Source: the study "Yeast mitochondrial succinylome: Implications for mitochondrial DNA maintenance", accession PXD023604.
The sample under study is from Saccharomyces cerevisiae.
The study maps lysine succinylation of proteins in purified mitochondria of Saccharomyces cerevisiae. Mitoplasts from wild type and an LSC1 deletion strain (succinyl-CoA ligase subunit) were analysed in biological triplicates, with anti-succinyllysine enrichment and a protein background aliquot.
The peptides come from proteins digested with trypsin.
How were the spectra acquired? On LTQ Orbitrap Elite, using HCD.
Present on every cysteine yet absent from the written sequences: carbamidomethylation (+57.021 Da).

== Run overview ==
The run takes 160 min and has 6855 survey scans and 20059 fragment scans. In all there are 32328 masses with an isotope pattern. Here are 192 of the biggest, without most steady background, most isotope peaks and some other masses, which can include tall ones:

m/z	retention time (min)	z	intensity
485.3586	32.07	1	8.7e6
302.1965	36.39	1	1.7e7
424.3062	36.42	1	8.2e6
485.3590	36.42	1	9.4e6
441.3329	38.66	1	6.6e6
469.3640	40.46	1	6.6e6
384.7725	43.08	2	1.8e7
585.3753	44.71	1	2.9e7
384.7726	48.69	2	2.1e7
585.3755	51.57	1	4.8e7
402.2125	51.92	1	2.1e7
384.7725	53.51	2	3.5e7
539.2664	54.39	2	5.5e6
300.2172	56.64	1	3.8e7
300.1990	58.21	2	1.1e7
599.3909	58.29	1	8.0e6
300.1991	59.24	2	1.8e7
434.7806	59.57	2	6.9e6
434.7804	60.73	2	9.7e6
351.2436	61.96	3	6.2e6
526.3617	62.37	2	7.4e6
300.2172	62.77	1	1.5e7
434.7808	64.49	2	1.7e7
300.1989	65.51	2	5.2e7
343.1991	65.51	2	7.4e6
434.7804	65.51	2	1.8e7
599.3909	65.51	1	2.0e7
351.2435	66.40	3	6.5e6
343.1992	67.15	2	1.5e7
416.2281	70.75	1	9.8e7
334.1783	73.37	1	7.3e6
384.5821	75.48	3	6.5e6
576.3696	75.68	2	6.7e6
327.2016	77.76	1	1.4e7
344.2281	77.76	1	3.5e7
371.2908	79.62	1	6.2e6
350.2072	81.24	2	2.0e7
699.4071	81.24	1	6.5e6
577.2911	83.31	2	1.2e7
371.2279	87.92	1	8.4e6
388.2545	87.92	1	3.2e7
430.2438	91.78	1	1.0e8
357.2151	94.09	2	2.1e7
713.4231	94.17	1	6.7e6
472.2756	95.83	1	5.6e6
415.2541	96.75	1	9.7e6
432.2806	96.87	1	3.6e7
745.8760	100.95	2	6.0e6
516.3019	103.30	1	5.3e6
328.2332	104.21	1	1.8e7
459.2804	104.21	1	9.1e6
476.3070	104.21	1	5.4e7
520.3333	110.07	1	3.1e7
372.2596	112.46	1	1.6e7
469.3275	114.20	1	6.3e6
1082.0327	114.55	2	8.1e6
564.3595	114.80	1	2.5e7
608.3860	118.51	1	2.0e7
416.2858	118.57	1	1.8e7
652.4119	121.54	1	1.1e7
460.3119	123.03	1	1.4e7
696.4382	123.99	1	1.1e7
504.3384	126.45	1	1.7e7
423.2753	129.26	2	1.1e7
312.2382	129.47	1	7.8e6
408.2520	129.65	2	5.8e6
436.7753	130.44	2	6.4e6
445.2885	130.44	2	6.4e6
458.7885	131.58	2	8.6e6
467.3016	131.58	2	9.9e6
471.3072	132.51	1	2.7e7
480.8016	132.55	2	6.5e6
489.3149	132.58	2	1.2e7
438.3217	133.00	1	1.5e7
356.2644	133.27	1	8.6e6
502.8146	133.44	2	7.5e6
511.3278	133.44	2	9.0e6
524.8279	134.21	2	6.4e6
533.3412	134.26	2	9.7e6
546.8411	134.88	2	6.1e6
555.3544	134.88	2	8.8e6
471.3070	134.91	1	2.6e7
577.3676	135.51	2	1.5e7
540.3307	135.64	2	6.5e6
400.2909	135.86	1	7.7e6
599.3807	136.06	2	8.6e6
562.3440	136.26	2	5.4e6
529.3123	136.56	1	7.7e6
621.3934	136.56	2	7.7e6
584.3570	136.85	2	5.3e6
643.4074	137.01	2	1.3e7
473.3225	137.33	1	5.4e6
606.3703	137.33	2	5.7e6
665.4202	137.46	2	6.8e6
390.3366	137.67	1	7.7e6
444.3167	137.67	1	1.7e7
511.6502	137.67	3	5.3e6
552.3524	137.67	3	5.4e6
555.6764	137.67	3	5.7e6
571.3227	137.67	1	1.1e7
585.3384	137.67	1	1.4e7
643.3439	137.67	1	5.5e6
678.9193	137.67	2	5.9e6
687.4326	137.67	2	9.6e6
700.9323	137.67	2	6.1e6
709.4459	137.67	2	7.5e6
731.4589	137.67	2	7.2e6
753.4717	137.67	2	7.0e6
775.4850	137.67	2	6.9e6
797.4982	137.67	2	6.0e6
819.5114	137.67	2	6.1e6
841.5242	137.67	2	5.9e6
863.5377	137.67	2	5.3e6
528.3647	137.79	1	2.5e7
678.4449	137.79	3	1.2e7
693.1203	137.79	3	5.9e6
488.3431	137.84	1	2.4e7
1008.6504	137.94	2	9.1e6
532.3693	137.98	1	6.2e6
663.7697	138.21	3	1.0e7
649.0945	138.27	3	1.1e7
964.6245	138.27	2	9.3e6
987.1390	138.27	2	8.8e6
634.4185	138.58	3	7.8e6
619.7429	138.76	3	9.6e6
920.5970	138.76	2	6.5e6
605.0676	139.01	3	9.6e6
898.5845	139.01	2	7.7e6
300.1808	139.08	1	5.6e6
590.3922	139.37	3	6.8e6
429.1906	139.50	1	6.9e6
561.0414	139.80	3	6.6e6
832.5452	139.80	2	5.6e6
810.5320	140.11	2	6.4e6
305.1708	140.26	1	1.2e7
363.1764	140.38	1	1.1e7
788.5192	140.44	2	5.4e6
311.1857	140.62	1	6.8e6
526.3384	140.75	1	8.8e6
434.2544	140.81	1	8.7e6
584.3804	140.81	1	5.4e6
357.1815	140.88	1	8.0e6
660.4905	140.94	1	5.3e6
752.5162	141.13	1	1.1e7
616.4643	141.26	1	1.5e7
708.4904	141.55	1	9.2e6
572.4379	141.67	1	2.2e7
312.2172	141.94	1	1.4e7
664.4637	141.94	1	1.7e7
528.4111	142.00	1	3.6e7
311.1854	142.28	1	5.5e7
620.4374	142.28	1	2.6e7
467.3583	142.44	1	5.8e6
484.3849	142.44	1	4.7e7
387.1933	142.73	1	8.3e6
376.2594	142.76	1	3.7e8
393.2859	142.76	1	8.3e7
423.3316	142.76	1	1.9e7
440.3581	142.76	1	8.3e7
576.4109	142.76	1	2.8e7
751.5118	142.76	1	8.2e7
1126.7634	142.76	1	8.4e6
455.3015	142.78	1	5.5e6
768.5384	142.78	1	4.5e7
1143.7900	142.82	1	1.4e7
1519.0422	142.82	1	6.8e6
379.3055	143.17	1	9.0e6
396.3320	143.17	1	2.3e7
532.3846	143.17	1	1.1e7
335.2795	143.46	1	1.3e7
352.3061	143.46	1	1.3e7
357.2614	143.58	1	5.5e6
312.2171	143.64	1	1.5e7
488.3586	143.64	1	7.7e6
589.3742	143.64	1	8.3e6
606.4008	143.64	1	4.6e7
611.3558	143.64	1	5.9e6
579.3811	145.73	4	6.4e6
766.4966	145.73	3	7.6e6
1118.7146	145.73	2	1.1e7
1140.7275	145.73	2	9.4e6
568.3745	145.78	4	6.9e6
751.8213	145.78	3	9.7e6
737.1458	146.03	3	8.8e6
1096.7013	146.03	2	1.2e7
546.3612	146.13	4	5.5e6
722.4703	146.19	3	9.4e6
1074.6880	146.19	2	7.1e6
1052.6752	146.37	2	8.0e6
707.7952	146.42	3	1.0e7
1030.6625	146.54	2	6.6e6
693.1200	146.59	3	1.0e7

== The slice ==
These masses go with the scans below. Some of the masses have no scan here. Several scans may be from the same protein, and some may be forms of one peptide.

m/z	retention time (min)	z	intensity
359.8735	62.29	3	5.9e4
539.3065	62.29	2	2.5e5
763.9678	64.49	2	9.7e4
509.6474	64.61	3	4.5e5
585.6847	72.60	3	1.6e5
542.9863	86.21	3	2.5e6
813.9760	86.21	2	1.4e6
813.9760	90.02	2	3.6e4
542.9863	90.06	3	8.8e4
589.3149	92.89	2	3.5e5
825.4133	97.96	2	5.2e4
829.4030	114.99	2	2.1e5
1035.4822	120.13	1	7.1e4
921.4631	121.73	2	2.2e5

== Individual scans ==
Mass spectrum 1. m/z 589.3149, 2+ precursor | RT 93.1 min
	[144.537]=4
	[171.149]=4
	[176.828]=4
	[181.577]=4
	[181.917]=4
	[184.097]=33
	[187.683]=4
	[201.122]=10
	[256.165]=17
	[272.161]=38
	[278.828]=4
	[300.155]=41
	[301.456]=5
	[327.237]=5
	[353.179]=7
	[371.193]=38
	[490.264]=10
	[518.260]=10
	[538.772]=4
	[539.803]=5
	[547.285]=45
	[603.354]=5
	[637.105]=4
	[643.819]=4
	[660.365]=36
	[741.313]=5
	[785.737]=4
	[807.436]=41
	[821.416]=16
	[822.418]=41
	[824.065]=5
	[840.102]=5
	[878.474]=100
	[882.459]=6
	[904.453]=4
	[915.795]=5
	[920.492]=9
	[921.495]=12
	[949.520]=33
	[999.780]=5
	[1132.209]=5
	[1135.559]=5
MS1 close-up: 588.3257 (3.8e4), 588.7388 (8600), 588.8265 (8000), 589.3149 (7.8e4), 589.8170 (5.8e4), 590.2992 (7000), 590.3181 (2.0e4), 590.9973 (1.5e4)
Peaks accounted for: 490.264 is y4; 547.285 is y5; 660.365 is y6; 807.436 is y7; 878.474 is y8; 949.520 is y9; 300.155 is b2; 371.193 is b3; 518.260 is b4; 904.453 is b8; 353.179 is b3-H2O; 201.122 is a1; 272.161 is a2
Sequences that fit: {"K[Succinyl]AAFLGSEVR": 0.99}
Protein: Cytochrome b-c1 complex subunit 1, mitochondrial (COR1, P07256)

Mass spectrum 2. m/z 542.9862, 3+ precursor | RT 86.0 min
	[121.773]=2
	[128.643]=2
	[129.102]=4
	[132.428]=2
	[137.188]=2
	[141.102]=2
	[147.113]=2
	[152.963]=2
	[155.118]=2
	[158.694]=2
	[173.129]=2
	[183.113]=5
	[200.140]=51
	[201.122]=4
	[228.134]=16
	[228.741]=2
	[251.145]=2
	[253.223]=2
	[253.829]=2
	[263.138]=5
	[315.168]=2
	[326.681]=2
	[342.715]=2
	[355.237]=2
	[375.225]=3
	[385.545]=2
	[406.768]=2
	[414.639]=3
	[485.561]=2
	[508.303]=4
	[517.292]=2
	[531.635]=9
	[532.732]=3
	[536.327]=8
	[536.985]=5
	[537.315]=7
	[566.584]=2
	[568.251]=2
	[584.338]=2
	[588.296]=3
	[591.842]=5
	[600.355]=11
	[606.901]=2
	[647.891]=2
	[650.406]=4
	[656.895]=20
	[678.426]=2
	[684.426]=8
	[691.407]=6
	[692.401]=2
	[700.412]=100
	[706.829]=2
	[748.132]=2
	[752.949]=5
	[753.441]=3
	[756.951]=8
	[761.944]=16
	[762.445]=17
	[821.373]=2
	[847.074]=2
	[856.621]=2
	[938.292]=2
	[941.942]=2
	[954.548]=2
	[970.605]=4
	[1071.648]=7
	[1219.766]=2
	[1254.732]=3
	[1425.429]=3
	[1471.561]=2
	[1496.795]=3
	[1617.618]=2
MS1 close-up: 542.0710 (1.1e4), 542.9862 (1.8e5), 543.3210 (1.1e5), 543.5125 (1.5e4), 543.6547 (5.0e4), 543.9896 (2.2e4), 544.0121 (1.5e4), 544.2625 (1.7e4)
Peaks accounted for: 147.113 is y1; 375.225 is y2; 684.426 is y5; 342.715 is y5++; 406.768 is y6++; 970.605 is y8; 1071.648 is y9; 536.327 is y9++; 600.355 is y10++; 656.895 is y11++; 700.412 is y12++; 756.951 is y13++; 228.134 is b2; 315.168 is b3; 129.102 is y1-H2O; 591.842 is y10-NH3++; 647.891 is y11-H2O++; 691.407 is y12-H2O++; 200.140 is a2; 536.985 is prec-H2O+++; 537.315 is prec-NH3+++; 173.129 is internal LS-CO; 183.113 is internal LS-H2O; 201.122 is internal LS
Sequences that fit: {"NLSLQTGTKPVLK[Succinyl]K": 0.85, "NLSLQTGTKPVLKK[Succinyl]": 0.15}
The fragments leave the site open.
Protein: Cytochrome b-c1 complex subunit 1, mitochondrial (COR1, P07256)

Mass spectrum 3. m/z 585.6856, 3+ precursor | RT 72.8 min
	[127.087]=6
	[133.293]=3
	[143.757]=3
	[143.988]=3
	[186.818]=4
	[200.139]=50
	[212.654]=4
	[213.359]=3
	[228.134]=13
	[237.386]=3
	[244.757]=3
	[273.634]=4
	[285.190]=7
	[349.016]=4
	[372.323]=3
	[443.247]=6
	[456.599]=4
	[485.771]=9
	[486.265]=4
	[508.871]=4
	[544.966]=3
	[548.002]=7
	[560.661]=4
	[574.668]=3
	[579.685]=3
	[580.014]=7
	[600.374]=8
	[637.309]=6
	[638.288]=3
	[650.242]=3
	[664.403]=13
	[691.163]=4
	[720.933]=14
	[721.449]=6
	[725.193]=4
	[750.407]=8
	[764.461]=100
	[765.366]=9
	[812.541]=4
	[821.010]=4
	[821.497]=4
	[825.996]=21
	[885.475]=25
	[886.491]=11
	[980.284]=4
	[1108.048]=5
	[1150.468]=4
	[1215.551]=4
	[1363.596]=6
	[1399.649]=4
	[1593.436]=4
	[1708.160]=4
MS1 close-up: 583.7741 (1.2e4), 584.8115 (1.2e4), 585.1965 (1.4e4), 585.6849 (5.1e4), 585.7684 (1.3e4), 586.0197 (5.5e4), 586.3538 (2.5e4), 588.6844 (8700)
Relative to scan 2, this peptide measures about 128.10 Da heavier. Shared peaks include that scan's b2. Shifted by that mass, divided by the ion's charge: that scan's y9++ to 600.374 (y10++ here), y10++ to 664.403 (y11++ here), y12++ to 764.461 (y13++ here), y13++ to 821.010 (y14++ here).
Peaks accounted for: 600.374 is y10++; 664.403 is y11++; 764.461 is y13++; 821.010 is y14++; 228.134 is b2; 200.139 is a2; 579.685 is prec-H2O+++; 580.014 is prec-NH3+++
Sequences that fit: {"NLSLQTGTKPVLKKK[Succinyl]": 0.85}
Protein: Cytochrome b-c1 complex subunit 1, mitochondrial (COR1, P07256)

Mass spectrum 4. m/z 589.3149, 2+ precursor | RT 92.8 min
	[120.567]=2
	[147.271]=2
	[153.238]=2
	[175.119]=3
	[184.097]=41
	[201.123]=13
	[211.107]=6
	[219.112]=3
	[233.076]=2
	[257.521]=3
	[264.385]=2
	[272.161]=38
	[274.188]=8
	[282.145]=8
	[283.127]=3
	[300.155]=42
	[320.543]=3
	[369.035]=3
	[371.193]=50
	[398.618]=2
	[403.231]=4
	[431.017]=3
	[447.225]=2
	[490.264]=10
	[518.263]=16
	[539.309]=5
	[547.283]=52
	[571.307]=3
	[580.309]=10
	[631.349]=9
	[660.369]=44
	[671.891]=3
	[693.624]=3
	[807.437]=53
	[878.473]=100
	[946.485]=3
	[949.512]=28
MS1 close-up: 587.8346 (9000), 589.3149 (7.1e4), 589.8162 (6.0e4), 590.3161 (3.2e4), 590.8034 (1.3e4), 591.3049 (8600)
The same precursor as scan 1 and at about the same time. The peaks in common include scan 1's b3, b4, y4, y5, y6, y7, y8 and y9.
Peaks accounted for: 175.119 is y1; 274.188 is y2; 403.231 is y3; 490.264 is y4; 547.283 is y5; 660.369 is y6; 807.437 is y7; 878.473 is y8; 949.512 is y9; 300.155 is b2; 371.193 is b3; 518.263 is b4; 631.349 is b5; 282.145 is b2-H2O; 283.127 is b2-NH3; 201.123 is a1; 272.161 is a2; 580.309 is prec-H2O++; 219.112 is internal AF
Sequences that fit: {"K[Succinyl]AAFLGSEVR": 0.99}
Protein: Cytochrome b-c1 complex subunit 1, mitochondrial (COR1, P07256)

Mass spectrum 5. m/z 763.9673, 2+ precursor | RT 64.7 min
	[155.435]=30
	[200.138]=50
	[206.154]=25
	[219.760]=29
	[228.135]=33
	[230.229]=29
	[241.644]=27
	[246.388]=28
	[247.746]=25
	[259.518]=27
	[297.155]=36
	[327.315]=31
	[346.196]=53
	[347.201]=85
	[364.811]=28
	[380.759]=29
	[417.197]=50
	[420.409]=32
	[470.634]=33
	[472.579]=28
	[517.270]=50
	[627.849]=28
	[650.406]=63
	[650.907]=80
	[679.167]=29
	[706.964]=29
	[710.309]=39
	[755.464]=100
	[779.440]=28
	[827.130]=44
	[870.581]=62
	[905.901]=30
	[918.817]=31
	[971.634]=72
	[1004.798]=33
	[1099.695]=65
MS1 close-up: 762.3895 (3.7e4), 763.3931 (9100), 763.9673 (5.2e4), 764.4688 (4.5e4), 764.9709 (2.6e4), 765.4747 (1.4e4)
Relative to scan 2, the neutral mass is about 100.02 Da lighter. Shared peaks include that scan's b2. Shifted by that mass, divided by the ion's charge: scan 2's y8 to 870.581, y9 to 971.634, y12++ to 650.406.
Peaks accounted for: 870.581 is y8; 971.634 is y9; 1099.695 is y10; 650.406 is y12++; 228.135 is b2; 297.155 is b3-H2O; 200.138 is a2; 755.464 is prec-NH3++; 650.907 is y12++ iso1
Sequences that fit: {"NLSLQTGTKPVLKK": 0.90}
Protein: Cytochrome b-c1 complex subunit 1, mitochondrial (COR1, P07256)

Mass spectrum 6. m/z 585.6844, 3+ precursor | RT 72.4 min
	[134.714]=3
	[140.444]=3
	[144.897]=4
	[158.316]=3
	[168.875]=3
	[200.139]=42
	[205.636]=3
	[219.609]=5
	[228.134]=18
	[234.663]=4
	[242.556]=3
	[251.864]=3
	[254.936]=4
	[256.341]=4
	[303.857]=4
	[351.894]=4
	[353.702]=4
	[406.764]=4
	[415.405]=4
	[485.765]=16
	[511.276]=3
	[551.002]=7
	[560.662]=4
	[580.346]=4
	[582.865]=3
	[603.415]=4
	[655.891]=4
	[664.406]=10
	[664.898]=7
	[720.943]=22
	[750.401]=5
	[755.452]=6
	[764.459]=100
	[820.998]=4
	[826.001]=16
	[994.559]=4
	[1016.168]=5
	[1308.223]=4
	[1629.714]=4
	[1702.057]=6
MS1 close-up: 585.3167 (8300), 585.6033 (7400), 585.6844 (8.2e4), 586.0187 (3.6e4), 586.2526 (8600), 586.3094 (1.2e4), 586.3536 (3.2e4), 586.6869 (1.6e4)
The same precursor as scan 3 and at about the same time. The peaks in common include scan 3's b2, y11++, y13++ and y14++.
Peaks accounted for: 406.764 is y6++; 664.406 is y11++; 720.943 is y12++; 764.459 is y13++; 820.998 is y14++; 228.134 is b2; 655.891 is y11-NH3++; 755.452 is y13-H2O++; 200.139 is a2
Sequences that fit: {"NLSLQTGTKPVLKKK[Succinyl]": 0.85}
Protein: Cytochrome b-c1 complex subunit 1, mitochondrial (COR1, P07256)

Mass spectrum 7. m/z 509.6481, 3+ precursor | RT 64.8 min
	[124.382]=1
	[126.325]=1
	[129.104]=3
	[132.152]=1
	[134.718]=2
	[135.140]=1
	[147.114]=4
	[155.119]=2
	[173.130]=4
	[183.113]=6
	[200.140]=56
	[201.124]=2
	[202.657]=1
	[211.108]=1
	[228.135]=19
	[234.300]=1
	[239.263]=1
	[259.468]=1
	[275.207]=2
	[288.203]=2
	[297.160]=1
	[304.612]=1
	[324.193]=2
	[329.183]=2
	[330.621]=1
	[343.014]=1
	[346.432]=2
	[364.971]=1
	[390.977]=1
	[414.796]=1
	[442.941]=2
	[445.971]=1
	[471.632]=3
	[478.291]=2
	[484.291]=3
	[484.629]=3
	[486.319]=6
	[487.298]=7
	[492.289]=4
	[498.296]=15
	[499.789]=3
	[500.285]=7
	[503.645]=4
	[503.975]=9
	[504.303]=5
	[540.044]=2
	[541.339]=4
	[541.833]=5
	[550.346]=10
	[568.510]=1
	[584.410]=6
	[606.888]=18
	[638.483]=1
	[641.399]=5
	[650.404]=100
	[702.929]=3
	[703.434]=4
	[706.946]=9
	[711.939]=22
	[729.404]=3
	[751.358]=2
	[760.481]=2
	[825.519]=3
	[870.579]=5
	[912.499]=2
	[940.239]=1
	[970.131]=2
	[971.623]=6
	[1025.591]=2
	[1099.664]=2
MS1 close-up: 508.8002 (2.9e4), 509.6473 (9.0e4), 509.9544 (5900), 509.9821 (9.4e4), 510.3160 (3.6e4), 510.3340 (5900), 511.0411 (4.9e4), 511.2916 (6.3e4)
The same neutral mass as scan 5, in a different charge state and at about the same time. Recurring here: scan 5's b2, y8, y9 and y12++.
Peaks accounted for: 147.114 is y1; 275.207 is y2; 584.410 is y5; 870.579 is y8; 971.623 is y9; 486.319 is y9++; 550.346 is y10++; 606.888 is y11++; 650.404 is y12++; 706.946 is y13++; 471.632 is y13+++; 228.135 is b2; 129.104 is y1-H2O; 541.339 is y10-H2O++; 541.833 is y10-NH3++; 641.399 is y12-H2O++; 211.108 is b2-NH3; 297.160 is b3-H2O; 200.140 is a2; 503.645 is prec-H2O+++; 503.975 is prec-NH3+++; 173.130 is internal LS-CO; 183.113 is internal LS-H2O; 201.124 is internal LS; 329.183 is internal SLQ
Sequences that fit: {"NLSLQTGTKPVLKK": 0.99}
Protein: Cytochrome b-c1 complex subunit 1, mitochondrial (COR1, P07256)

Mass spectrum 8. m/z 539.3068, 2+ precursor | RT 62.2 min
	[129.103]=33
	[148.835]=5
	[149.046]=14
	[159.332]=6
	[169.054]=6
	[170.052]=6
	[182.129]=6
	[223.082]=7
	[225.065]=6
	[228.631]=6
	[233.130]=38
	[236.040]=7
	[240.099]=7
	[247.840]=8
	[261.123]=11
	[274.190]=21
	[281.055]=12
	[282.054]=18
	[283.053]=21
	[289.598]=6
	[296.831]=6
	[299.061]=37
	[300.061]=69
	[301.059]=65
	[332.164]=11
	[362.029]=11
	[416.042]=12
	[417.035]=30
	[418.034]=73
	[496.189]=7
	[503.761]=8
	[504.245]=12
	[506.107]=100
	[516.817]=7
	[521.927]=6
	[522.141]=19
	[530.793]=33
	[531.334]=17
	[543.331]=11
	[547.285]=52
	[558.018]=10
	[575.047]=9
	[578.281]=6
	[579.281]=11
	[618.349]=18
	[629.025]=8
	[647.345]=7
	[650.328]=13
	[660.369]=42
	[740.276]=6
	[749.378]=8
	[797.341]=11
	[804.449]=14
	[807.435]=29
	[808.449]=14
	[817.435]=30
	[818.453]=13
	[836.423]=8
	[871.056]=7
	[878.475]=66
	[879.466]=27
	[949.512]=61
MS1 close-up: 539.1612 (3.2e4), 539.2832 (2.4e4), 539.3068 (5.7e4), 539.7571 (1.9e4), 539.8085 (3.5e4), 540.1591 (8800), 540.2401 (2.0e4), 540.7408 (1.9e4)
Against scan 1, the neutral mass is about 100.02 Da lighter. The peaks in common include that scan's y5, y6, y7, y8 and y9.
Peaks accounted for: 274.190 is y2; 547.285 is y5; 660.369 is y6; 807.435 is y7; 878.475 is y8; 949.512 is y9; 531.334 is b5; 182.129 is b2-H2O; 530.793 is prec-NH3++
Sequences that fit: {"KAAFLGSEVR": 0.99}
Protein: Cytochrome b-c1 complex subunit 1, mitochondrial (COR1, P07256)

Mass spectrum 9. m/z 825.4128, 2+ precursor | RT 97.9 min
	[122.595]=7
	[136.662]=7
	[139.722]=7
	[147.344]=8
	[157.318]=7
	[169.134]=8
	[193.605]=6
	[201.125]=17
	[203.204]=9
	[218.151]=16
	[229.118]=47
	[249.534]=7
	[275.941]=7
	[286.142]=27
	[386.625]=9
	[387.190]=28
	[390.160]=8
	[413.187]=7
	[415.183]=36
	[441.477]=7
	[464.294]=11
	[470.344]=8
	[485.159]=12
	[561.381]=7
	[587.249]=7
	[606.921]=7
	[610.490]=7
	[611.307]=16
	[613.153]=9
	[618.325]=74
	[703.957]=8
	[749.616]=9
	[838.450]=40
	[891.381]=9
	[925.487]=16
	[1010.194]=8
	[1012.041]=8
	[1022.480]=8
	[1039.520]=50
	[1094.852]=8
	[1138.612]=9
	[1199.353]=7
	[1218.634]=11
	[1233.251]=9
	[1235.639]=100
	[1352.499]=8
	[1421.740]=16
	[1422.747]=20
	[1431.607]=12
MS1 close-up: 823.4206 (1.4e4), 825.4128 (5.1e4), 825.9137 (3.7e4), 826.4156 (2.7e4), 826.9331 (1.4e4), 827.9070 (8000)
Peaks accounted for: 218.151 is y2; 464.294 is y4; 838.450 is y7; 925.487 is y8; 1039.520 is y9; 1235.639 is y11; 618.325 is y11++; 229.118 is b2; 286.142 is b3; 415.183 is b4; 611.307 is b6; 1022.480 is y9-NH3; 1218.634 is y11-NH3; 201.125 is a2; 387.190 is a4
Sequences that fit: {"VEGEPVNSPNYFVAK": 0.99}
Protein: Cytochrome b-c1 complex subunit 1, mitochondrial (COR1, P07256)

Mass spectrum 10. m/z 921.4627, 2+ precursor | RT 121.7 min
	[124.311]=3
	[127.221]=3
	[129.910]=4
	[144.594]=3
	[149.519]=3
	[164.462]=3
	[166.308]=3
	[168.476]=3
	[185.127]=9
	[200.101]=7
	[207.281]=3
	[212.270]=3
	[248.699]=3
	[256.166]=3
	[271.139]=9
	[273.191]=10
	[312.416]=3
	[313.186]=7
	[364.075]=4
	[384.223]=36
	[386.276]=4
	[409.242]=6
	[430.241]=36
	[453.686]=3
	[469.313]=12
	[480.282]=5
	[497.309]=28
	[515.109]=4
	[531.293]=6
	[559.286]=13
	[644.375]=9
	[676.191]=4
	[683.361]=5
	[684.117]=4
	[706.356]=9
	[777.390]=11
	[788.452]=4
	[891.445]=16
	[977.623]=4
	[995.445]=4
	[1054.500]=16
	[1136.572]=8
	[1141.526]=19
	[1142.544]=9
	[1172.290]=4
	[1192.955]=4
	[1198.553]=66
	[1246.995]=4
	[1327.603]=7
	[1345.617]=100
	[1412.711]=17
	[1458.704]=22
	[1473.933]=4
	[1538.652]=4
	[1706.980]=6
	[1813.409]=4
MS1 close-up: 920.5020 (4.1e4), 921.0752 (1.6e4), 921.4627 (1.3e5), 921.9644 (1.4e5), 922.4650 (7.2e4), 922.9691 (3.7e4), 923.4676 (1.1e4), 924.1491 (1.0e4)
Peaks accounted for: 430.241 is y4; 559.286 is y5; 706.356 is y6; 777.390 is y7; 891.445 is y8; 1054.500 is y9; 1141.526 is y10; 1198.553 is y11; 1345.617 is y12; 1458.704 is y13; 185.127 is b2; 256.166 is b3; 384.223 is b4; 497.309 is b5; 644.375 is b6; 1136.572 is b11; 1412.711 is b13; 1327.603 is y12-H2O; 480.282 is b5-NH3; 469.313 is a5; 200.101 is internal AQ; 271.139 is internal AAQ; 313.186 is internal AQI
Sequences that fit: {"LAAQIFGSYNAFEPASR": 0.99}
Protein: Cytochrome b-c1 complex subunit 1, mitochondrial (COR1, P07256)

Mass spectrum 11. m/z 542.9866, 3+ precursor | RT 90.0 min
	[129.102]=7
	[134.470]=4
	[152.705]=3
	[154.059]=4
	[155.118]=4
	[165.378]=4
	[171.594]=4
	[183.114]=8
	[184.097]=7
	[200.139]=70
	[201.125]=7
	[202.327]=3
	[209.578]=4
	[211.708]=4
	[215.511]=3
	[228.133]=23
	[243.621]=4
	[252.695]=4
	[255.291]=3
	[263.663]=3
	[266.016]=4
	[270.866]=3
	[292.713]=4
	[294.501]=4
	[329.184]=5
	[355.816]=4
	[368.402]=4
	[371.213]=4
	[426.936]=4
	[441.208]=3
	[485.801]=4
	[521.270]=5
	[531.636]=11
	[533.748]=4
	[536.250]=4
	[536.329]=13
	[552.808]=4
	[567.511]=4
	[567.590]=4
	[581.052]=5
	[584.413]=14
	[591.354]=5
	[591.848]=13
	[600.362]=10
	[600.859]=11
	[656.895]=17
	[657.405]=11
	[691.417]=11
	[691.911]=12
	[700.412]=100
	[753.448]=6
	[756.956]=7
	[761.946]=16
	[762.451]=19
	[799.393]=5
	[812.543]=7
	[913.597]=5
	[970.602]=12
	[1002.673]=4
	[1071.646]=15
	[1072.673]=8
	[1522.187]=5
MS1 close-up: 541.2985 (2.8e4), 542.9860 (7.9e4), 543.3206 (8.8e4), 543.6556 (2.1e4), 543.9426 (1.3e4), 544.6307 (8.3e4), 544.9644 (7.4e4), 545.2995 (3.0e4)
The same precursor as scan 2, but 4 min later. A modification may sit on another residue here, which would move the fragments between the two sites. Recurring here: that scan's b2, y8, y9, y9++, y10++, y11++, y12++ and y13++.
Peaks accounted for: 584.413 is y5; 292.713 is y5++; 970.602 is y8; 485.801 is y8++; 1071.646 is y9; 536.329 is y9++; 600.362 is y10++; 656.895 is y11++; 700.412 is y12++; 756.956 is y13++; 228.133 is b2; 129.102 is y1-H2O; 591.354 is y10-H2O++; 591.848 is y10-NH3++; 691.417 is y12-H2O++; 691.911 is y12-NH3++; 200.139 is a2; 183.114 is internal LS-H2O; 201.125 is internal LS; 329.184 is internal SLQ; 600.859 is y10++ iso1
Sequences that fit: {"NLSLQTGTK[Succinyl]PVLKK": 0.98}
Protein: Cytochrome b-c1 complex subunit 1, mitochondrial (COR1, P07256)

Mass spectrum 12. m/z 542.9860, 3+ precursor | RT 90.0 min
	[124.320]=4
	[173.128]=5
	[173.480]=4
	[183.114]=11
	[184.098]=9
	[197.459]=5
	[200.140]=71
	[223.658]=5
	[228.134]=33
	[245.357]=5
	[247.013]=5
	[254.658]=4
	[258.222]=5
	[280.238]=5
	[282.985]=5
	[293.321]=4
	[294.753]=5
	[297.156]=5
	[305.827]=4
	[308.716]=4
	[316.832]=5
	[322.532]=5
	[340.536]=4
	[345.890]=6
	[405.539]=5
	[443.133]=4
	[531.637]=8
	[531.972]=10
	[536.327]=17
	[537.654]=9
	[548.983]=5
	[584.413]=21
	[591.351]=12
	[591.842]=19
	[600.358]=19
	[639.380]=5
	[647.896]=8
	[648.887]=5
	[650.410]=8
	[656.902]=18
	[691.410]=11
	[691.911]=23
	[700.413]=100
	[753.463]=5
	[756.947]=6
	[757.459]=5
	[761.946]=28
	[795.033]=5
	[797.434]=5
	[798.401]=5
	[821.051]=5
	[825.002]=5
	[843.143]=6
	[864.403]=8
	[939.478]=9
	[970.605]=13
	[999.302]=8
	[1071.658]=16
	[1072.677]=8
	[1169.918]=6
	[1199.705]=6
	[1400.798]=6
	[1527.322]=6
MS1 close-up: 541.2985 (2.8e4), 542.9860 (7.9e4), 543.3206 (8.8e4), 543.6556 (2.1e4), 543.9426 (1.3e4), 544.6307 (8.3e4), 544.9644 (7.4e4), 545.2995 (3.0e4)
The same precursor as scan 2, but 4 min later. A modification may sit on another residue here, which would move the fragments between the two sites. Shared peaks include scan 2's b2, y8, y9, y9++, y10++, y11++, y12++ and y13++.
Peaks accounted for: 584.413 is y5; 970.605 is y8; 1071.658 is y9; 536.327 is y9++; 1199.705 is y10; 600.358 is y10++; 656.902 is y11++; 700.413 is y12++; 756.947 is y13++; 228.134 is b2; 591.351 is y10-H2O++; 591.842 is y10-NH3++; 647.896 is y11-H2O++; 691.410 is y12-H2O++; 691.911 is y12-NH3++; 297.156 is b3-H2O; 797.434 is b8-H2O; 798.401 is b8-NH3; 200.140 is a2
Sequences that fit: {"NLSLQTGTK[Succinyl]PVLKK": 0.80, "NLSLQTGTKPVLKK[Succinyl]": 0.15}
The fragments leave the site open.
Protein: Cytochrome b-c1 complex subunit 1, mitochondrial (COR1, P07256)

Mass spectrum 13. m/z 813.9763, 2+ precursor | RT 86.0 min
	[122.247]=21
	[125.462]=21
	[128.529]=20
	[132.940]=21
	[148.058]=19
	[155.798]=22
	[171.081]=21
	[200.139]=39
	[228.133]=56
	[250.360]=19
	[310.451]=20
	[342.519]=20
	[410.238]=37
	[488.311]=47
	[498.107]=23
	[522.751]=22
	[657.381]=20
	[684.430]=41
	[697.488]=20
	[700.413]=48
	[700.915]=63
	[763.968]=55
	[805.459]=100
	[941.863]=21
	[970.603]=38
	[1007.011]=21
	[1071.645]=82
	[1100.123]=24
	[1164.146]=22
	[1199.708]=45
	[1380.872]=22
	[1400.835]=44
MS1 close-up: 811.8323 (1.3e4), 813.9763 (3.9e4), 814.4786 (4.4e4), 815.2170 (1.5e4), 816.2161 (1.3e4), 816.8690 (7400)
Same neutral mass as scan 11, at another charge, but 4 min earlier. A modification may sit on another residue here, which would move the fragments between the two sites. The peaks in common include scan 11's b2, y8, y9 and y12++.
Peaks accounted for: 488.311 is y3; 684.430 is y5; 970.603 is y8; 1071.645 is y9; 1199.708 is y10; 700.413 is y12++; 228.133 is b2; 410.238 is b4-H2O; 200.139 is a2; 805.459 is prec-NH3++; 700.915 is y12++ iso1
Sequences that fit: {"NLSLQTGTKPVLK[Succinyl]K": 0.85, "NLSLQTGTKPVLKK[Succinyl]": 0.05}
The fragments leave the site open.
Protein: Cytochrome b-c1 complex subunit 1, mitochondrial (COR1, P07256)

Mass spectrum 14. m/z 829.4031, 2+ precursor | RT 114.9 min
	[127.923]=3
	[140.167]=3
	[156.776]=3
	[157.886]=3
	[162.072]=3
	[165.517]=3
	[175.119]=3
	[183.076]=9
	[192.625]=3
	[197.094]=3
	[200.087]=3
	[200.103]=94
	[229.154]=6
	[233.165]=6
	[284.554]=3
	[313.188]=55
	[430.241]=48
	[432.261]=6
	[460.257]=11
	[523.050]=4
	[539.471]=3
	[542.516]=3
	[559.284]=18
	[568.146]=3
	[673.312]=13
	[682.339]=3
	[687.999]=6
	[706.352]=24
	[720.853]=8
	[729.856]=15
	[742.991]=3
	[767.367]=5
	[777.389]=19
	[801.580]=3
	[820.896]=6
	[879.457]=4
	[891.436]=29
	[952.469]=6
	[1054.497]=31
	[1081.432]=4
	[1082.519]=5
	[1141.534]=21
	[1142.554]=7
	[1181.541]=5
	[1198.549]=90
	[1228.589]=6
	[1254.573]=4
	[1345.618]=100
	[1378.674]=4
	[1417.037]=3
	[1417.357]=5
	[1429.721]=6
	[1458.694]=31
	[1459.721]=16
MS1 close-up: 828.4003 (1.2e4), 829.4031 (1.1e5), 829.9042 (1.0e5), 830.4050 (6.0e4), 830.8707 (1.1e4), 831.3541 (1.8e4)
Relative to scan 10, the neutral mass is about 184.12 Da lighter. Recurring here: that scan's y6, y7, y8, y9, y10, y11, y12 and y13. Shifted by that mass: that scan's b4 to 200.103 (b2 here), b5 to 313.188 (b3 here), b6 to 460.257 (b4 here).
Peaks accounted for: 175.119 is y1; 430.241 is y4; 559.284 is y5; 706.352 is y6; 777.389 is y7; 891.436 is y8; 1054.497 is y9; 1141.534 is y10; 1198.549 is y11; 1345.618 is y12; 673.312 is y12++; 1458.694 is y13; 729.856 is y13++; 200.103 is b2; 313.188 is b3; 460.257 is b4; 767.367 is b7; 720.853 is y13-H2O++; 183.076 is b2-NH3; 432.261 is a4; 820.896 is prec-NH3++
Sequences that fit: {"AQIFGSYNAFEPASR": 0.99}
Protein: Cytochrome b-c1 complex subunit 1, mitochondrial (COR1, P07256)

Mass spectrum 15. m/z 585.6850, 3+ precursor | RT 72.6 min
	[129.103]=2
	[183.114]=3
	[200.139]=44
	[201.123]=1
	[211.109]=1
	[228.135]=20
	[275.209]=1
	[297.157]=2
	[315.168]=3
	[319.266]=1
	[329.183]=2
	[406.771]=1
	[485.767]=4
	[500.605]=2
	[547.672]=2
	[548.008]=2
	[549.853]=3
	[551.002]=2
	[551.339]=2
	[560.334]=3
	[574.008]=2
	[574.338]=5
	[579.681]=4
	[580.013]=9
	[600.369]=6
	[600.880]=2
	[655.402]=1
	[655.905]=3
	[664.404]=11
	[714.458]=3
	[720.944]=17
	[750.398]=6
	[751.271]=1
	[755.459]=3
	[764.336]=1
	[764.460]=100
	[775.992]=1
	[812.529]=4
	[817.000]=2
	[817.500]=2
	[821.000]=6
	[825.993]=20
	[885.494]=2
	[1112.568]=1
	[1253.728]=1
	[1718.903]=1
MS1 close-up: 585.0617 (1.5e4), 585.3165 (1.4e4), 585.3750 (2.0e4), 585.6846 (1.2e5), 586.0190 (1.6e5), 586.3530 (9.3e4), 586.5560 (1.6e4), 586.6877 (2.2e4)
The same precursor as scan 6 and at about the same time. A modification may sit on another residue here, which would move the fragments between the two sites. Recurring here: that scan's b2, y6++, y11++, y12++, y13++ and y14++.
Peaks accounted for: 275.209 is y2; 812.529 is y6; 406.771 is y6++; 549.853 is y9++; 600.369 is y10++; 664.404 is y11++; 720.944 is y12++; 764.460 is y13++; 821.000 is y14++; 547.672 is y14+++; 228.135 is b2; 315.168 is b3; 129.103 is y1-H2O; 655.402 is y11-H2O++; 755.459 is y13-H2O++; 211.109 is b2-NH3; 297.157 is b3-H2O; 200.139 is a2; 579.681 is prec-H2O+++; 580.013 is prec-NH3+++; 183.114 is internal LS-H2O; 201.123 is internal LS; 329.183 is internal SLQ; 548.008 is y14+++ iso1
Sequences that fit: {"NLSLQTGTKPVLK[Succinyl]KK": 0.90}
Protein: Cytochrome b-c1 complex subunit 1, mitochondrial (COR1, P07256)

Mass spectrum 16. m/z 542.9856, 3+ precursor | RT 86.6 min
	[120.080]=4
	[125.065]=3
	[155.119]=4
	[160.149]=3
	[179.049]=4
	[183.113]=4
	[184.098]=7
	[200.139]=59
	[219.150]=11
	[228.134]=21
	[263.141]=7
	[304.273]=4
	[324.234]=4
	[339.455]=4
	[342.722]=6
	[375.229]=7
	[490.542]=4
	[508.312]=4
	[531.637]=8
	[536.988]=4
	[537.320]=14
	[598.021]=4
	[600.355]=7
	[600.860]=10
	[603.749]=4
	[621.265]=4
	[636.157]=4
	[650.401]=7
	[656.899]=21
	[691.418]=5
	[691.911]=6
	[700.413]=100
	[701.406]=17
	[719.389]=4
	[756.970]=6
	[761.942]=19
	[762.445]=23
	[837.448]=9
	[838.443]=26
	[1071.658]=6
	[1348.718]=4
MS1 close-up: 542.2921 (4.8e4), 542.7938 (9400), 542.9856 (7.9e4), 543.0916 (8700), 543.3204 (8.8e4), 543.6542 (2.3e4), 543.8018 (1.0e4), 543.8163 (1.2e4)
Same precursor as scan 2. A modification may sit on another residue here, which would move the fragments between the two sites. Recurring here: that scan's b2, y2, y5++, y9, y10++, y11++ and y12++.
Peaks accounted for: 375.229 is y2; 342.722 is y5++; 1071.658 is y9; 600.355 is y10++; 656.899 is y11++; 700.413 is y12++; 756.970 is y13++; 228.134 is b2; 691.418 is y12-H2O++; 691.911 is y12-NH3++; 200.139 is a2; 536.988 is prec-H2O+++; 537.320 is prec-NH3+++; 600.860 is y10++ iso1
Sequences that fit: {"NLSLQTGTKPVLKK[Succinyl]": 0.80, "NLSLQTGTKPVLK[Succinyl]K": 0.10}
The fragments leave the site open.
Protein: Cytochrome b-c1 complex subunit 1, mitochondrial (COR1, P07256)

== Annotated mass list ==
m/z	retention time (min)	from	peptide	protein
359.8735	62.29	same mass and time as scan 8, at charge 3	KAAFLGSEVR	COR1
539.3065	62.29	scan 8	KAAFLGSEVR	COR1
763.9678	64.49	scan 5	NLSLQTGTKPVLKK	COR1
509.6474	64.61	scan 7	NLSLQTGTKPVLKK	COR1
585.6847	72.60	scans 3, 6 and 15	NLSLQTGTKPVLK[Succinyl]KK	COR1
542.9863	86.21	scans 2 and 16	NLSLQTGTKPVLK[Succinyl]K (site uncertain)	COR1
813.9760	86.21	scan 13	NLSLQTGTKPVLK[Succinyl]K (site uncertain)	COR1
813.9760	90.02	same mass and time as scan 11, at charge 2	NLSLQTGTK[Succinyl]PVLKK	COR1
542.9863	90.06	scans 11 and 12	NLSLQTGTK[Succinyl]PVLKK	COR1
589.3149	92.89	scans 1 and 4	K[Succinyl]AAFLGSEVR	COR1
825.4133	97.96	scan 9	VEGEPVNSPNYFVAK	COR1
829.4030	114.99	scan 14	AQIFGSYNAFEPASR	COR1
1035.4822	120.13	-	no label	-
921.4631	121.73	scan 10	LAAQIFGSYNAFEPASR	COR1

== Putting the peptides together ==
- Scans 1, 2, 3, 4, 5, 6, 7, 8, 9, 10, 11, 12, 13, 14, 15 and 16: 6 peptides of Cytochrome b-c1 complex subunit 1, mitochondrial (COR1, P07256). These scans cover residues 227-250 and 265-296 of its 457 residues.